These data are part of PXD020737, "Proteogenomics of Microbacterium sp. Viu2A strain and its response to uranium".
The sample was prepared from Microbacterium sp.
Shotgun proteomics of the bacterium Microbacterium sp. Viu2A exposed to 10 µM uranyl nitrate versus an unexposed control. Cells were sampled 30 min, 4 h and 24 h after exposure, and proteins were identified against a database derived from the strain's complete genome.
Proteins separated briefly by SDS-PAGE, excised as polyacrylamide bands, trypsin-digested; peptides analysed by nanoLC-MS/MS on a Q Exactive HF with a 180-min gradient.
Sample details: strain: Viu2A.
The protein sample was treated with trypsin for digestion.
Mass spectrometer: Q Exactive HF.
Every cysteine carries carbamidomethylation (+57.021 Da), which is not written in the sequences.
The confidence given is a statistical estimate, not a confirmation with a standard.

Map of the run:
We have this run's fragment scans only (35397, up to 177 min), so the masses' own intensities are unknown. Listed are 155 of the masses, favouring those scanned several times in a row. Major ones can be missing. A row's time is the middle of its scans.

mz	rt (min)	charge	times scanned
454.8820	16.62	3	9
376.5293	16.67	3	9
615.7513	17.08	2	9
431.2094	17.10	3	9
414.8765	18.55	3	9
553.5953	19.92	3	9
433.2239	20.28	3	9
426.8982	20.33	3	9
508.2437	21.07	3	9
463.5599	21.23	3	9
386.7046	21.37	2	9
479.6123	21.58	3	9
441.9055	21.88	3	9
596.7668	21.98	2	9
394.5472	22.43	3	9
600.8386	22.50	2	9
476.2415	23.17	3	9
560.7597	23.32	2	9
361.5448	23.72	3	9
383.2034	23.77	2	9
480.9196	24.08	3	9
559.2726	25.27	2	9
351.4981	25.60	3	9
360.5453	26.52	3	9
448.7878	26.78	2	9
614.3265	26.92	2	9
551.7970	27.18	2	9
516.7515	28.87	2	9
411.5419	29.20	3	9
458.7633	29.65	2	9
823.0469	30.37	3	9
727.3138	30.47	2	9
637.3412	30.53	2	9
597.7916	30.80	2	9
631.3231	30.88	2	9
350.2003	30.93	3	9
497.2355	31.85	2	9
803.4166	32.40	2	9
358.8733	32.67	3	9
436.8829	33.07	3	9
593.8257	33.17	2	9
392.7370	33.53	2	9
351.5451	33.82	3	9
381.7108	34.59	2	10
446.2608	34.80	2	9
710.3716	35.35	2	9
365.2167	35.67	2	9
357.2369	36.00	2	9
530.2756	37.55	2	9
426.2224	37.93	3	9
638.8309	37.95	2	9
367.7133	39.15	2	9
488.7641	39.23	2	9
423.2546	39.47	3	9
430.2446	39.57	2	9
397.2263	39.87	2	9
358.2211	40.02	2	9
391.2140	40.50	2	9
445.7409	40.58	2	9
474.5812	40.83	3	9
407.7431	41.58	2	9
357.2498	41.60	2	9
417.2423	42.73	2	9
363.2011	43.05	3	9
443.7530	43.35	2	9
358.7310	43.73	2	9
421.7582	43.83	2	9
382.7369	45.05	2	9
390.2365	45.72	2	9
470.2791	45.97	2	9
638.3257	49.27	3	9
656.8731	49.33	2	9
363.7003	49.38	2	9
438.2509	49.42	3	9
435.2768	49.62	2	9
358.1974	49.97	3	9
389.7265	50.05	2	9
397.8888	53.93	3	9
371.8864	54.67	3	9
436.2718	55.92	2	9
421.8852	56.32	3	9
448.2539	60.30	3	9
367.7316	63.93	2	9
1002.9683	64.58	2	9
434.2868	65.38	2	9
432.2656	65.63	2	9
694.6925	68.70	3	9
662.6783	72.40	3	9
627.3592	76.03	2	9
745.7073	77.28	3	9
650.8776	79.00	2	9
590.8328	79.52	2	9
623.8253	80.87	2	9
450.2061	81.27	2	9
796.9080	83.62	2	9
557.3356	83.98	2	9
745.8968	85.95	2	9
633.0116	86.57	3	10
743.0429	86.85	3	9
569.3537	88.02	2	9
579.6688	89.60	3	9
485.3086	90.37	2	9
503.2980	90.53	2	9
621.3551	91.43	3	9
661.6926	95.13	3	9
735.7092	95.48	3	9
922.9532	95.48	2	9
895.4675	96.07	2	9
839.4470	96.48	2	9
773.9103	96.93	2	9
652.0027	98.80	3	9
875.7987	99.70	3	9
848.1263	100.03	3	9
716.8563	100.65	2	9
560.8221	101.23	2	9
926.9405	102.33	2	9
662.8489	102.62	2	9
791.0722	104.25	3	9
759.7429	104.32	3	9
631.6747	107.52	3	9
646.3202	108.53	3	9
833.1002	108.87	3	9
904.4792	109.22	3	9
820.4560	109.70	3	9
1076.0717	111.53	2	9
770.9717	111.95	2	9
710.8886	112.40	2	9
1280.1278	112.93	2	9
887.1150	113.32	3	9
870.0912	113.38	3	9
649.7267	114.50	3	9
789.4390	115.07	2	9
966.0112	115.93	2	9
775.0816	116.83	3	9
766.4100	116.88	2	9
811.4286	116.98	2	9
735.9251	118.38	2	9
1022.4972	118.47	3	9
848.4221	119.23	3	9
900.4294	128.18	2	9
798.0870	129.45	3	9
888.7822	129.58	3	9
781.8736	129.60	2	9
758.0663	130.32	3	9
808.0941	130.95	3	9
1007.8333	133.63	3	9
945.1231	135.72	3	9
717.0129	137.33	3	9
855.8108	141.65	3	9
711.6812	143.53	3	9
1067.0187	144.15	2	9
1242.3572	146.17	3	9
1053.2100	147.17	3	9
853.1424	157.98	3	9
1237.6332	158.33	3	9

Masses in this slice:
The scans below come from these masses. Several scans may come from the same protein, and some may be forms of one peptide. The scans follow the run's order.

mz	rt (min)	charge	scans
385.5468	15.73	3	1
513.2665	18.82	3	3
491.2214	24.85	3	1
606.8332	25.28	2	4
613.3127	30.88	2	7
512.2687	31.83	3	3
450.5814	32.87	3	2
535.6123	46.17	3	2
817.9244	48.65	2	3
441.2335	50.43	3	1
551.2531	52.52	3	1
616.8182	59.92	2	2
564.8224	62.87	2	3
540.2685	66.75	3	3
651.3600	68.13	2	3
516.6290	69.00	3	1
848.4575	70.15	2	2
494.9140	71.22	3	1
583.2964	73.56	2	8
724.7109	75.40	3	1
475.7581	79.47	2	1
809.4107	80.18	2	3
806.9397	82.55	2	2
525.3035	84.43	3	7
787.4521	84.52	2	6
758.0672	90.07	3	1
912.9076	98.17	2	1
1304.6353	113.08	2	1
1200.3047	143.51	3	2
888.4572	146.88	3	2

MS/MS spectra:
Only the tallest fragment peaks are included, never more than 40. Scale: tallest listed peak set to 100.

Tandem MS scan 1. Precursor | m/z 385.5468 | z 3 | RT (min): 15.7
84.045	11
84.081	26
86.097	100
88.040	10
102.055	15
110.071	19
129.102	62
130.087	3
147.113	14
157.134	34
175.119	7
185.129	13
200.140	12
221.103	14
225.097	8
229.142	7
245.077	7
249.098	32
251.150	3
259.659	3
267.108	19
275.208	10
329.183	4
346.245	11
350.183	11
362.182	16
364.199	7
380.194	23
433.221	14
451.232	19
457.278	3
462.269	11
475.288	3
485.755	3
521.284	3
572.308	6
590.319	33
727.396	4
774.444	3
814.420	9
Assignments: 175.119 y1, 462.269 y4, 590.319 y5, 727.396 y6, 364.199 y6++, 814.420 y7, 485.755 y9++, 521.284 y10++, 185.129 b2, 572.308 y5-H2O, 157.134 a2, 225.097 internal SH, 329.183 internal QTV, 84.045 Imm-Q-NH3, 86.097 Imm-L/I, 110.071 Imm-H
Top candidate: LAGVSHQTVSR (0.95)
Source protein: LacI family transcriptional regulator (MTE01_31630, A0A4Y3QS26, Microbacterium testaceum)
Apparently also in the isolation window: EHLAIDEAKK, 3+, precursor 385.21. Ions: 147.113 y1, 267.108 b2, 275.208 y2, 346.245 y3, 380.194 b3, 451.232 b4, 475.288 y4, 774.444 y7

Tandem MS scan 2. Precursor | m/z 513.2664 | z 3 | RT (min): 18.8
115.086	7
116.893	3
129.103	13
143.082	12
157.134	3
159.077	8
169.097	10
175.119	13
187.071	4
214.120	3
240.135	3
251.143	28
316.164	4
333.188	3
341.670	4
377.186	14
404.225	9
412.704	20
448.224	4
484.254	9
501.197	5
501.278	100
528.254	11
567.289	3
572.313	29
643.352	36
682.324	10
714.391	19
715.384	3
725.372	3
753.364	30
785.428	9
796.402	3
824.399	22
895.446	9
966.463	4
Assignments: 175.119 y1, 333.188 y3, 404.225 y4, 501.278 y5, 251.143 y5++, 572.313 y6, 643.352 y7, 714.391 y8, 785.428 y9, 187.071 b2, 528.254 b5, 682.324 b7, 341.670 b7++, 753.364 b8, 377.186 b8++, 824.399 b9, 412.704 b9++, 895.446 b10, 448.224 b10++, 316.164 y3-NH3, 484.254 y5-NH3, 159.077 a2, 725.372 a8, 796.402 a9, 115.086 internal AA-CO, 143.082 internal AA, 169.097 internal AP, 214.120 internal AAA, 240.135 internal AAP
Top candidate: DAARNPGAAAAAPASAR (0.99)
Source protein: PH domain-containing protein (F6W70_12515, A0AAD3X2H9, Microbacterium maritypicum)

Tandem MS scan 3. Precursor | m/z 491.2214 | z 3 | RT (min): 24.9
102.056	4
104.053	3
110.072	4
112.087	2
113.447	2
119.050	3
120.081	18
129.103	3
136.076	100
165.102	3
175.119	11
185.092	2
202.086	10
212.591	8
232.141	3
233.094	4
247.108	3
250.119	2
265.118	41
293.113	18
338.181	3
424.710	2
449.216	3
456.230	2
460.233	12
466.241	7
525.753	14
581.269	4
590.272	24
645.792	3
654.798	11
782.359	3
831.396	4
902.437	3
Assignments: 175.119 y1, 424.710 y7++, 460.233 y8++, 525.753 y9++, 590.272 y10++, 654.798 y11++, 293.113 b2, 831.396 y7-NH3, 902.437 y8-NH3, 581.269 y10-H2O++, 645.792 y11-H2O++, 265.118 a2, 102.056 Imm-E, 104.053 Imm-M, 112.087 Imm-R-NH3, 136.076 Imm-Y
Top candidate: YEEMASEAERTR (0.99)
Source protein: Energy-dependent translational throttle protein EttA (ettA, A0ACD4B1E5, Microbacterium maritypicum)

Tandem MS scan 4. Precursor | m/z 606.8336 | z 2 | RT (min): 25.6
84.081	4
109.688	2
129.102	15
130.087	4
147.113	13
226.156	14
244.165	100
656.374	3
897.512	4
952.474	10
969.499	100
Assignments: 147.113 y1, 244.165 y2, 656.374 b6, 969.499 b9, 129.102 y1-H2O, 130.087 y1-NH3, 226.156 y2-H2O, 952.474 b9-NH3, 84.081 Imm-K-NH3
Top candidate: RVEITGPTDPK (0.90)
Source protein: Malate synthase A (aceB, A0ACD4B455, Microbacterium maritypicum)

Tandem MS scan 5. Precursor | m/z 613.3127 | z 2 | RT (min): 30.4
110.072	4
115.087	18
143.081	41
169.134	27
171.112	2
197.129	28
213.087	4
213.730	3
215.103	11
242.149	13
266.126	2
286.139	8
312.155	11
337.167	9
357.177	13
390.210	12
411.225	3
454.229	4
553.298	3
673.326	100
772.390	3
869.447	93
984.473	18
Assignments: 390.210 y3, 673.326 y6, 337.167 y6++, 772.390 y7, 869.447 y8, 984.473 y9, 143.081 b2, 242.149 b3, 357.177 b4, 454.229 b5, 553.298 b6, 115.087 a2, 169.134 internal PV-CO, 171.112 internal AV, 197.129 internal PV, 213.087 internal DP, 215.103 internal VD, 286.139 internal AVD, 312.155 internal VDP, 411.225 internal VDPV
Top candidate: AAVDPVPADNTR (0.99)
Source protein: SDR family NAD(P)-dependent oxidoreductase (F6W70_08195, A0AAD4A0A2, Microbacterium maritypicum)

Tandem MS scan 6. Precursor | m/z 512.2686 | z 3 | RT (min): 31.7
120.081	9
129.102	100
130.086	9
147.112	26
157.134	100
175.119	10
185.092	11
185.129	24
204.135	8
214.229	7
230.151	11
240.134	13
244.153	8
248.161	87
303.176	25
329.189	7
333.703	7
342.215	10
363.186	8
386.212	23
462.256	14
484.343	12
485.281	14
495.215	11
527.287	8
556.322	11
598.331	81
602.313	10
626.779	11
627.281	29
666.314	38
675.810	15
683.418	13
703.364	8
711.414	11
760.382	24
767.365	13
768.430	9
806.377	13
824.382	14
Assignments: 147.112 y1, 248.161 y2, 363.186 y3, 462.256 y4, 666.314 y6, 767.365 y7, 824.382 y8, 185.129 b2, 598.331 b5, 711.414 b6, 768.430 b7, 129.102 y1-H2O, 130.086 y1-NH3, 230.151 y2-H2O, 602.313 y6-CH4SO, 703.364 y7-CH4SO, 760.382 y8-CH4SO, 806.377 y8-H2O, 157.134 a2, 683.418 a6
Top candidate: ALREQLGTGM(ox)VDTK (0.99)
Source protein: Translation elongation factor Ts (tsf, A0ACD4B1G6, Microbacterium maritypicum)

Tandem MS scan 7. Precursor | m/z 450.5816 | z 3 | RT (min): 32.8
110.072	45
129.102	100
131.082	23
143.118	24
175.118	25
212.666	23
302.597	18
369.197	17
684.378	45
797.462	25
Assignments: 175.118 y1, 369.197 y3, 684.378 y6, 797.462 y7, 131.082 a2, 110.072 Imm-H
Top candidate: ASSGIHLTTLGHR (0.90)
Source protein: Helix-turn-helix domain-containing protein (NMQ05_12465, A0ACD4B2Q4, Microbacterium maritypicum)

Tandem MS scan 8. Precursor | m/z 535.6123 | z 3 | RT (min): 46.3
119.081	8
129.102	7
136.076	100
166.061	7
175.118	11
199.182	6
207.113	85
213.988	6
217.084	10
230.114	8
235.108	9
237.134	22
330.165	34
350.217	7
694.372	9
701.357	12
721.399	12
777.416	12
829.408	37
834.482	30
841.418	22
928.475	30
Assignments: 175.118 y1, 701.357 y5, 829.408 y6, 928.475 y7, 235.108 b2, 207.113 a2, 217.084 internal TD, 230.114 internal QT, 330.165 internal TDL, 136.076 Imm-Y
Top candidate: AYTDLLVQTCHKR (0.90)
Source protein: Malate synthase A (aceB, A0ACD4B455, Microbacterium maritypicum)

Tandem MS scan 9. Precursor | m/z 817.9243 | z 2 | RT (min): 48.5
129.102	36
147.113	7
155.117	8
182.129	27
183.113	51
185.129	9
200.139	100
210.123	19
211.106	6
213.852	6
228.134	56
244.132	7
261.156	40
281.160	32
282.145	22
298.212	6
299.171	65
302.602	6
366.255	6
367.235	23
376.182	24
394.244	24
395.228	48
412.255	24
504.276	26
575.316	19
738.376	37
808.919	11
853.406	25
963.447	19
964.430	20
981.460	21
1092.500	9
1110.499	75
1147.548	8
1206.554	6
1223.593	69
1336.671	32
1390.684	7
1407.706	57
Assignments: 147.113 y1, 261.156 y2, 376.182 y3, 504.276 y4, 575.316 y5, 738.376 y6, 853.406 y7, 981.460 y8, 1110.499 y9, 1223.593 y10, 1336.671 y11, 1407.706 y12, 228.134 b2, 299.171 b3, 412.255 b4, 129.102 y1-H2O, 244.132 y2-NH3, 963.447 y8-H2O, 964.430 y8-NH3, 1092.500 y9-H2O, 1206.554 y10-NH3, 1390.684 y12-NH3, 210.123 b2-H2O, 211.106 b2-NH3, 281.160 b3-H2O, 282.145 b3-NH3, 394.244 b4-H2O, 395.228 b4-NH3, 200.139 a2, 808.919 p-H2O++, 185.129 internal AL, 298.212 internal ALL
Top candidate: QVALLEQDYAKDNK (0.99)
Source protein: Translation elongation factor Ts (tsf, A0ACD4B1G6, Microbacterium maritypicum)

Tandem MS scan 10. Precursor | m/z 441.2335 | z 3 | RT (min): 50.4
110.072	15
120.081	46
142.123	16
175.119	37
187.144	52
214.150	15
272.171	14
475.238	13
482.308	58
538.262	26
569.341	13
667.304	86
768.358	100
Assignments: 175.119 y1, 272.171 y2, 482.308 y4, 569.341 y5, 475.238 b4, 110.072 Imm-H, 120.081 Imm-F
Top candidate: VHTHMFSPLPR (0.99)
Source protein: Helix-turn-helix domain-containing protein (NMQ05_12465, A0ACD4B2Q4, Microbacterium maritypicum)

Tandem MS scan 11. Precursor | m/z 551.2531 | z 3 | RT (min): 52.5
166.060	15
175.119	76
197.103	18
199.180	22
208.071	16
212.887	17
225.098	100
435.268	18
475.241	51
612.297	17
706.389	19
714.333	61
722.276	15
Assignments: 175.119 y1, 435.268 y3, 706.389 y6, 714.333 y12++, 225.098 b2, 197.103 a2
Top candidate: SHGDRYDDAAEIFR (0.90)
Source protein: Malate synthase A (aceB, A0ACD4B455, Microbacterium maritypicum)

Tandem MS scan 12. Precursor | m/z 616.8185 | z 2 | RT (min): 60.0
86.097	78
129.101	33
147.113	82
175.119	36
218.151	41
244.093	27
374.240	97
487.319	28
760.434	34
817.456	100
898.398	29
Assignments: 147.113 y1, 218.151 y2, 374.240 y4, 487.319 y5, 760.434 y7, 817.456 y8, 244.093 b2, 129.101 y1-H2O, 898.398 b9-H2O, 86.097 Imm-L/I
Top candidate: QDATGSWIGVAK (0.99)
Source protein: Nicotinate phosphoribosyltransferase (MLI01_11820, A0A4Y4B7V3, Microbacterium maritypicum)

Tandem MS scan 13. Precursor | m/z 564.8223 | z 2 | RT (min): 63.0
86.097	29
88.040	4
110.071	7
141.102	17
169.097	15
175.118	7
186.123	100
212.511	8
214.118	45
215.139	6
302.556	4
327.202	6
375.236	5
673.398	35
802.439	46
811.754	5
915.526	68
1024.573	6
Assignments: 175.118 y1, 375.236 y3, 673.398 y6, 802.439 y7, 915.526 y8, 214.118 b2, 327.202 b3, 186.123 a2, 86.097 Imm-L/I
Top candidate: NVIEGQLSLR (0.99)
Source protein: Malate synthase A (aceB, A0ACD4B455, Microbacterium maritypicum)

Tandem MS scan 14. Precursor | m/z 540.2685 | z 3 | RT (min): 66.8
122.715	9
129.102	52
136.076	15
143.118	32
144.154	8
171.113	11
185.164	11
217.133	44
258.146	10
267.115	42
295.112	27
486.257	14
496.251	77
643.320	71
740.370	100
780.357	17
Assignments: 496.251 y4, 643.320 y5, 740.370 y6, 295.112 b2, 780.357 b6, 267.115 a2, 258.146 internal KE, 486.257 internal VKEE, 136.076 Imm-Y
Top candidate: MYVKEEVPFYTGR (0.90)
Source protein: Coproheme decarboxylase (chdC, A0AAJ5VAJ6, Microbacterium maritypicum)

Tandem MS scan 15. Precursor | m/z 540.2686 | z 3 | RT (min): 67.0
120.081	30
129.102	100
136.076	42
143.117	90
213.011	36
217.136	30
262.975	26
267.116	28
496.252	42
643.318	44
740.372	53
The same precursor as scan 14 and at about the same time. The peaks in common include that scan's y4, y5 and y6.
Assignments: 496.252 y4, 643.318 y5, 740.372 y6, 267.116 a2, 120.081 Imm-F, 136.076 Imm-Y
Top candidate: MYVKEEVPFYTGR (0.90)
Source protein: Coproheme decarboxylase (chdC, A0AAJ5VAJ6, Microbacterium maritypicum)

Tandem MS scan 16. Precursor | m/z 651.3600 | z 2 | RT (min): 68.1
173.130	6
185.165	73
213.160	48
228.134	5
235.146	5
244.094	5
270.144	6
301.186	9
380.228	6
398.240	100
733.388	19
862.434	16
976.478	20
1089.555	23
Assignments: 301.186 y3, 398.240 y4, 733.388 y7, 862.434 y8, 976.478 y9, 1089.555 y10, 213.160 b2, 380.228 y4-H2O, 185.165 a2, 228.134 internal IN, 244.094 internal NE
Top candidate: LVINEFSTPPGK (0.99)
Source protein: Demethylmenaquinone methyltransferase (menG, A0AAD3X311, Microbacterium maritypicum)

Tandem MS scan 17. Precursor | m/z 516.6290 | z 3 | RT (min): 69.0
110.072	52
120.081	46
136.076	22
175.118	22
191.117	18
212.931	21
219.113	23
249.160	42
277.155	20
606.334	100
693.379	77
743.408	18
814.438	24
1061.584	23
Assignments: 175.118 y1, 693.379 y7, 1061.584 y11, 277.155 b2, 249.160 a2, 110.072 Imm-H, 136.076 Imm-Y
Top candidate: IYLPPASIPGGHGLR (0.90)
Source protein: Helix-turn-helix domain-containing protein (NMQ05_12465, A0ACD4B2Q4, Microbacterium maritypicum)

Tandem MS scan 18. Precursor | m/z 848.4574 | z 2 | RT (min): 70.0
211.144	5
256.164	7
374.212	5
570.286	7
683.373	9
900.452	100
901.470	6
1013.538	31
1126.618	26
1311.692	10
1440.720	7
Assignments: 374.212 y3, 900.452 y8, 1013.538 y9, 1126.618 y10, 1311.692 y13, 1440.720 y14, 256.164 b3, 570.286 b7, 683.373 b8, 211.144 internal LP
Top candidate: AAIEGGALLPVQSDAQR (0.90)
Source protein: Zinc-dependent metalloprotease (PWF71_10885, A0AAJ5SHG7, Microbacterium maritypicum)

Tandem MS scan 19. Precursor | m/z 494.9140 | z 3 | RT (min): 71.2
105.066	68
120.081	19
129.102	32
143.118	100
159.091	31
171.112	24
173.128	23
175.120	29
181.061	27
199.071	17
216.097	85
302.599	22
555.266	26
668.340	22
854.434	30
Assignments: 175.120 y1, 555.266 y4, 668.340 y5, 854.434 y6, 216.097 b2, 199.071 b2-NH3, 159.091 Imm-W
Top candidate: SQVWQWIHQDR (0.99)
Source protein: Malate synthase A (aceB, A0ACD4B455, Microbacterium maritypicum)

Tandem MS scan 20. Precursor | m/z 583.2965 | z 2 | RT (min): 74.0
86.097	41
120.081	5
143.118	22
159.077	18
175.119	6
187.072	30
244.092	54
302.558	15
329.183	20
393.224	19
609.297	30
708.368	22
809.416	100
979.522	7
Assignments: 175.119 y1, 393.224 y3, 609.297 y5, 708.368 y6, 809.416 y7, 979.522 y9, 187.072 b2, 244.092 b3, 159.077 a2, 86.097 Imm-L/I, 120.081 Imm-F
Top candidate: DAGITVTDFAR (0.99)
Source protein: Translation elongation factor Ts (tsf, A0ACD4B1G6, Microbacterium maritypicum)

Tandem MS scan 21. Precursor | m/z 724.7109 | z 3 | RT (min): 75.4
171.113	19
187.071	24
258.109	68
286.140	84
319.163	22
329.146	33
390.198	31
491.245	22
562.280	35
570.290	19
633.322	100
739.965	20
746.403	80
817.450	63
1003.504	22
Assignments: 319.163 y3, 390.198 y4, 491.245 y5, 562.280 y6, 633.322 y7, 746.403 y8, 817.450 y9, 1003.504 y11, 171.113 b2, 286.140 b3, 570.290 b7, 187.071 internal AD, 258.109 internal ADA, 329.146 internal ADAA
Top candidate: VADAAAAVKADSVDAALAATAGDK (0.90)
Source protein: Translation elongation factor Ts (tsf, A0ACD4B1G6, Microbacterium maritypicum)

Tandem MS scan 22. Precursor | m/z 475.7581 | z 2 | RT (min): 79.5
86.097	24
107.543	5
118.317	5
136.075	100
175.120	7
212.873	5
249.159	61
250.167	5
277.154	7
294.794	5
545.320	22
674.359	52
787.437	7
Assignments: 175.120 y1, 545.320 y4, 674.359 y5, 787.437 y6, 277.154 b2, 249.159 a2, 86.097 Imm-L/I, 136.075 Imm-Y
Top candidate: YLEAWLR (0.85); YIEAWLR (0.10)
Source protein: Malate synthase A (aceB, A0ACD4B455, Microbacterium maritypicum)

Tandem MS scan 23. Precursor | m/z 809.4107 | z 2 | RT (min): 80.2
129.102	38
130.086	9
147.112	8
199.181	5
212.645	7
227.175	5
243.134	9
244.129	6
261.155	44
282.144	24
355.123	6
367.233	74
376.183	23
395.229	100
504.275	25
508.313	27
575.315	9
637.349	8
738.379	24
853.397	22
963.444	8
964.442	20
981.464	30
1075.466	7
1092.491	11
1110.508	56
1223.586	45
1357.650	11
Against scan 9, the neutral mass is about 17.03 Da lighter. Shared peaks include that scan's y3, y4, y5, y6, y7, y8, y9 and y10. Moved by the same mass: that scan's b3 to 282.144, b4 to 395.229.
Assignments: 147.112 y1, 261.155 y2, 376.183 y3, 504.275 y4, 575.315 y5, 738.379 y6, 853.397 y7, 981.464 y8, 1110.508 y9, 1223.586 y10, 282.144 b3, 395.229 b4, 508.313 b5, 637.349 b6, 1357.650 b12, 129.102 y1-H2O, 130.086 y1-NH3, 244.129 y2-NH3, 963.444 y8-H2O, 964.442 y8-NH3, 1092.491 y9-H2O, 367.233 a4, 199.181 internal LL-CO, 227.175 internal LL, 243.134 internal LE
Top candidate: (pyro)-QVALLEQDYAKDNK (0.99)
Source protein: Translation elongation factor Ts (tsf, A0ACD4B1G6, Microbacterium maritypicum)

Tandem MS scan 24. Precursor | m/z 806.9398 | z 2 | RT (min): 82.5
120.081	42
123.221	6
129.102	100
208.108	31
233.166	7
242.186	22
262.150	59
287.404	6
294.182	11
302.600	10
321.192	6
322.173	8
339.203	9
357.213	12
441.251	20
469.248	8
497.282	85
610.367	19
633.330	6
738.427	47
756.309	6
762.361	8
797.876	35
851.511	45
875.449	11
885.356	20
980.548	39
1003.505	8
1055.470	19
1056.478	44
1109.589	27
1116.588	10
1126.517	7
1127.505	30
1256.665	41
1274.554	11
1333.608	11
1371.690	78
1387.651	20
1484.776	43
Assignments: 497.282 y5, 610.367 y6, 738.427 y7, 851.511 y8, 980.548 y9, 1109.589 y10, 1256.665 y11, 1371.690 y12, 1484.776 y13, 242.186 b2, 357.213 b3, 633.330 b5, 762.361 b6, 875.449 b7, 1003.505 b8, 1116.588 b9, 339.203 b3-H2O, 120.081 Imm-F
Top candidate: KLDFEEIQIPAGPR (0.99)
Source protein: Energy-dependent translational throttle protein EttA (ettA, A0ACD4B1E5, Microbacterium maritypicum)

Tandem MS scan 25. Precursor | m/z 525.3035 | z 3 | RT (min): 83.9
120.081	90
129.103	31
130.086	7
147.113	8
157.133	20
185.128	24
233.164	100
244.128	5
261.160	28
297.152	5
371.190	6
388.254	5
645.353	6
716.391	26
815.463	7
Assignments: 147.113 y1, 388.254 y4, 645.353 y7, 716.391 y8, 815.463 y9, 261.160 b2, 129.103 y1-H2O, 130.086 y1-NH3, 233.164 a2, 157.133 internal IA-CO, 185.128 internal IA, 244.128 internal DK, 371.190 internal ALAD, 120.081 Imm-F
Top candidate: FIALADKVADAAAAVK (0.90)
Source protein: Translation elongation factor Ts (tsf, A0ACD4B1G6, Microbacterium maritypicum)

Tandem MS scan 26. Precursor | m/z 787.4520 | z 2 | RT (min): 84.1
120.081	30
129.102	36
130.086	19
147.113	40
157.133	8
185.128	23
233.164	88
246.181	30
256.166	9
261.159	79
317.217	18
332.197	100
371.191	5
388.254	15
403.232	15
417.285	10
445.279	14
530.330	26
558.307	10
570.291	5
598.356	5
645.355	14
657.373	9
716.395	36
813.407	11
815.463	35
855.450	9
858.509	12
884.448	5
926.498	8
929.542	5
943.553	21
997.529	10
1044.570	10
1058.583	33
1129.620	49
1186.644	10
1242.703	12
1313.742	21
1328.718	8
Same neutral mass as scan 25, in a different charge state and at about the same time. Recurring here: scan 25's b2, y1, y4, y7, y8 and y9.
Assignments: 147.113 y1, 246.181 y2, 317.217 y3, 388.254 y4, 530.330 y6, 645.355 y7, 716.395 y8, 815.463 y9, 943.553 y10, 1058.583 y11, 1129.620 y12, 1242.703 y13, 1313.742 y14, 657.373 y14++, 261.159 b2, 332.197 b3, 445.279 b4, 858.509 b8, 929.542 b9, 1044.570 b10, 558.307 b11++, 1186.644 b12, 1328.718 b14, 129.102 y1-H2O, 130.086 y1-NH3, 233.164 a2, 417.285 a4, 157.133 internal IA-CO, 185.128 internal IA, 256.166 internal ALA, 371.191 internal ALAD, 120.081 Imm-F
Top candidate: FIALADKVADAAAAVK (0.99)
Source protein: Translation elongation factor Ts (tsf, A0ACD4B1G6, Microbacterium maritypicum)

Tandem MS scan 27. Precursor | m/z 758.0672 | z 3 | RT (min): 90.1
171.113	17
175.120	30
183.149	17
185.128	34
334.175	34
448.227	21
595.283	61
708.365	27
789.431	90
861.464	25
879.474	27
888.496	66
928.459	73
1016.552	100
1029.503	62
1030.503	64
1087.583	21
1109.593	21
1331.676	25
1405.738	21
Assignments: 175.120 y1, 595.283 y5, 708.365 y6, 928.459 y8, 1029.503 y9, 879.474 b9, 861.464 b9-H2O, 334.175 internal GYL, 1030.503 y9 iso1
Top candidate: VSGAQVHTVPGPITGYLSGFER (0.90)
Source protein: PH domain-containing protein (F6W70_12515, A0AAD3X2H9, Microbacterium maritypicum)

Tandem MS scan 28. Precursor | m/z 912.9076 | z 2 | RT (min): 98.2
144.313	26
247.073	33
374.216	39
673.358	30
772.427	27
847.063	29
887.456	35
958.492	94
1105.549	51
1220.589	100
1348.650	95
Assignments: 374.216 y3, 673.358 y6, 772.427 y7, 887.456 y8, 958.492 y9, 1105.549 y10, 1220.589 y11, 1348.650 y13, 247.073 b2
Top candidate: MDTEGADFADVLADAQR (0.99)
Source protein: Homoserine dehydrogenase (F6W70_06435, A0AAD3ZZJ3, Microbacterium maritypicum)

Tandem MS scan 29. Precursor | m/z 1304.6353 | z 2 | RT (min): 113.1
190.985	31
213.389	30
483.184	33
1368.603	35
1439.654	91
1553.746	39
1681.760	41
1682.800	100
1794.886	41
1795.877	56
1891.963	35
Assignments: 1368.603 y11, 1439.654 y12, 1681.760 y14, 1794.886 y15, 483.184 b5-H2O, 1795.877 y15 iso1
Top candidate: EQDGAVTLIELACETDFVAKNER (0.60)
Source protein: Translation elongation factor Ts (tsf, A0ACD4B1G6, Microbacterium maritypicum), if the peptide is right

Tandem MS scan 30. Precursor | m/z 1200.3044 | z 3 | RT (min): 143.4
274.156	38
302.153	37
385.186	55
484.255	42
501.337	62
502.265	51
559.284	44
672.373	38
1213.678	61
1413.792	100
Assignments: 501.337 y5, 1213.678 y11, 1413.792 y13, 502.265 b5, 484.255 b5-H2O, 559.284 internal PGFTVG
Top candidate: LSPGFTVGILMQEPELDETKTVLENIQDGIAIK (0.60)
Source protein: Energy-dependent translational throttle protein EttA (ettA, A0ACD4B1E5, Microbacterium maritypicum), if the peptide is right

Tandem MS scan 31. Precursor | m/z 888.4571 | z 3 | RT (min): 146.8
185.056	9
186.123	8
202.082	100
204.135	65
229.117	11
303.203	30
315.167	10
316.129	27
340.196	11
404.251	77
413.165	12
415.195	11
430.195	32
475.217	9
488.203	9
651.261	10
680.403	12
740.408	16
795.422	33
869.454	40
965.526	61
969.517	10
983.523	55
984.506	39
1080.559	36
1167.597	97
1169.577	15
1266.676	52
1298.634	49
Assignments: 204.135 y2, 303.203 y3, 404.251 y4, 680.403 y6, 795.422 y7, 965.526 y9, 1080.559 y10, 1167.597 y11, 1266.676 y12, 202.082 b2, 315.167 b3, 430.195 b4, 983.523 b9, 1169.577 b10, 1298.634 b11, 186.123 y2-H2O, 185.056 b2-NH3, 413.165 b4-NH3, 229.117 internal ID, 316.129 internal WE, 340.196 internal PNK, 740.408 internal PNKTLW
Top candidate: SNIDPNKTLWEVVSDGLDYITVGK (0.99)
Source protein: Energy-dependent translational throttle protein EttA (ettA, A0ACD4B1E5, Microbacterium maritypicum)

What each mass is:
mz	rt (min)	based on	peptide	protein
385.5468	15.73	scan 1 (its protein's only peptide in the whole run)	LAGVSHQTVSR	LacI family transcriptional regulator (A0A4Y3QS26) (rests on one peptide)
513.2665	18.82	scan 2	DAARNPGAAAAAPASAR	PH domain-containing protein (A0AAD3X2H9)
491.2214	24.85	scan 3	YEEMASEAERTR	ettA
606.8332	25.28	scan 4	RVEITGPTDPK	aceB
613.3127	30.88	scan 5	AAVDPVPADNTR	SDR family NAD(P)-dependent oxidoreductase (A0AAD4A0A2)
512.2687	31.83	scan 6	ALREQLGTGM(ox)VDTK	tsf
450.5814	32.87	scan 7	ASSGIHLTTLGHR	Helix-turn-helix domain-containing protein (A0ACD4B2Q4)
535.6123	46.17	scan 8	AYTDLLVQTCHKR	aceB
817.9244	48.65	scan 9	QVALLEQDYAKDNK	tsf
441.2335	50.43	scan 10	VHTHMFSPLPR	Helix-turn-helix domain-containing protein (A0ACD4B2Q4)
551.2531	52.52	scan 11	SHGDRYDDAAEIFR	aceB
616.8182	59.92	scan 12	QDATGSWIGVAK	Nicotinate phosphoribosyltransferase (A0A4Y4B7V3)
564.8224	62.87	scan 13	NVIEGQLSLR	aceB
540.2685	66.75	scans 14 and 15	MYVKEEVPFYTGR	chdC
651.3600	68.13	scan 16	LVINEFSTPPGK	menG
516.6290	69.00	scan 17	IYLPPASIPGGHGLR	Helix-turn-helix domain-containing protein (A0ACD4B2Q4)
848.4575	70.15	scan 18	AAIEGGALLPVQSDAQR	Zinc-dependent metalloprotease (A0AAJ5SHG7)
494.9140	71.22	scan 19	SQVWQWIHQDR	aceB
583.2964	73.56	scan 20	DAGITVTDFAR	tsf
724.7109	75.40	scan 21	VADAAAAVKADSVDAALAATAGDK	tsf
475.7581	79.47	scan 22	YLEAWLR	aceB
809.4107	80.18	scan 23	(pyro)-QVALLEQDYAKDNK	tsf
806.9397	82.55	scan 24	KLDFEEIQIPAGPR	ettA
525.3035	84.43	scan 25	FIALADKVADAAAAVK	tsf
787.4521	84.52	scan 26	FIALADKVADAAAAVK	tsf
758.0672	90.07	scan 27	VSGAQVHTVPGPITGYLSGFER	PH domain-containing protein (A0AAD3X2H9)
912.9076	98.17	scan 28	MDTEGADFADVLADAQR	Homoserine dehydrogenase (A0AAD3ZZJ3)
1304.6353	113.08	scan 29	EQDGAVTLIELACETDFVAKNER (uncertain)	tsf, if the peptide is right
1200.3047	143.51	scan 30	LSPGFTVGILMQEPELDETKTVLENIQDGIAIK (uncertain)	ettA, if the peptide is right
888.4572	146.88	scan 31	SNIDPNKTLWEVVSDGLDYITVGK	ettA

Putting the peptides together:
- Scans 2 and 27: 2 peptides of PH domain-containing protein (F6W70_12515, A0AAD3X2H9, Microbacterium maritypicum). These scans cover residues 205-221 and 503-524 of its 681 residues.
- Scans 3, 24 and 31: 3 peptides of Energy-dependent translational throttle protein EttA (ettA, A0ACD4B1E5, Microbacterium maritypicum). These scans cover residues 292-317 and 395-418 of its 559 residues. Scan 30 may belong here too.
- Scans 4, 8, 11, 13, 19 and 22: 6 peptides of Malate synthase A (aceB, A0ACD4B455, Microbacterium maritypicum). These scans cover residues 103-113, 140-149, 329-341, 448-454, 476-486 and 513-526 of its 551 residues.
- Scans 6, 9, 20, 21, 23, 25 and 26: 5 peptides of Translation elongation factor Ts (tsf, A0ACD4B1G6, Microbacterium maritypicum). These scans cover residues 11-24, 89-119, 238-251 and 260-270 of its 275 residues. Scan 29 may belong here too.
- Scans 7, 10 and 17: 3 peptides of Helix-turn-helix domain-containing protein (NMQ05_12465, A0ACD4B2Q4, Microbacterium maritypicum). These scans cover residues 2-14, 213-227 and 449-459 of its 480 residues.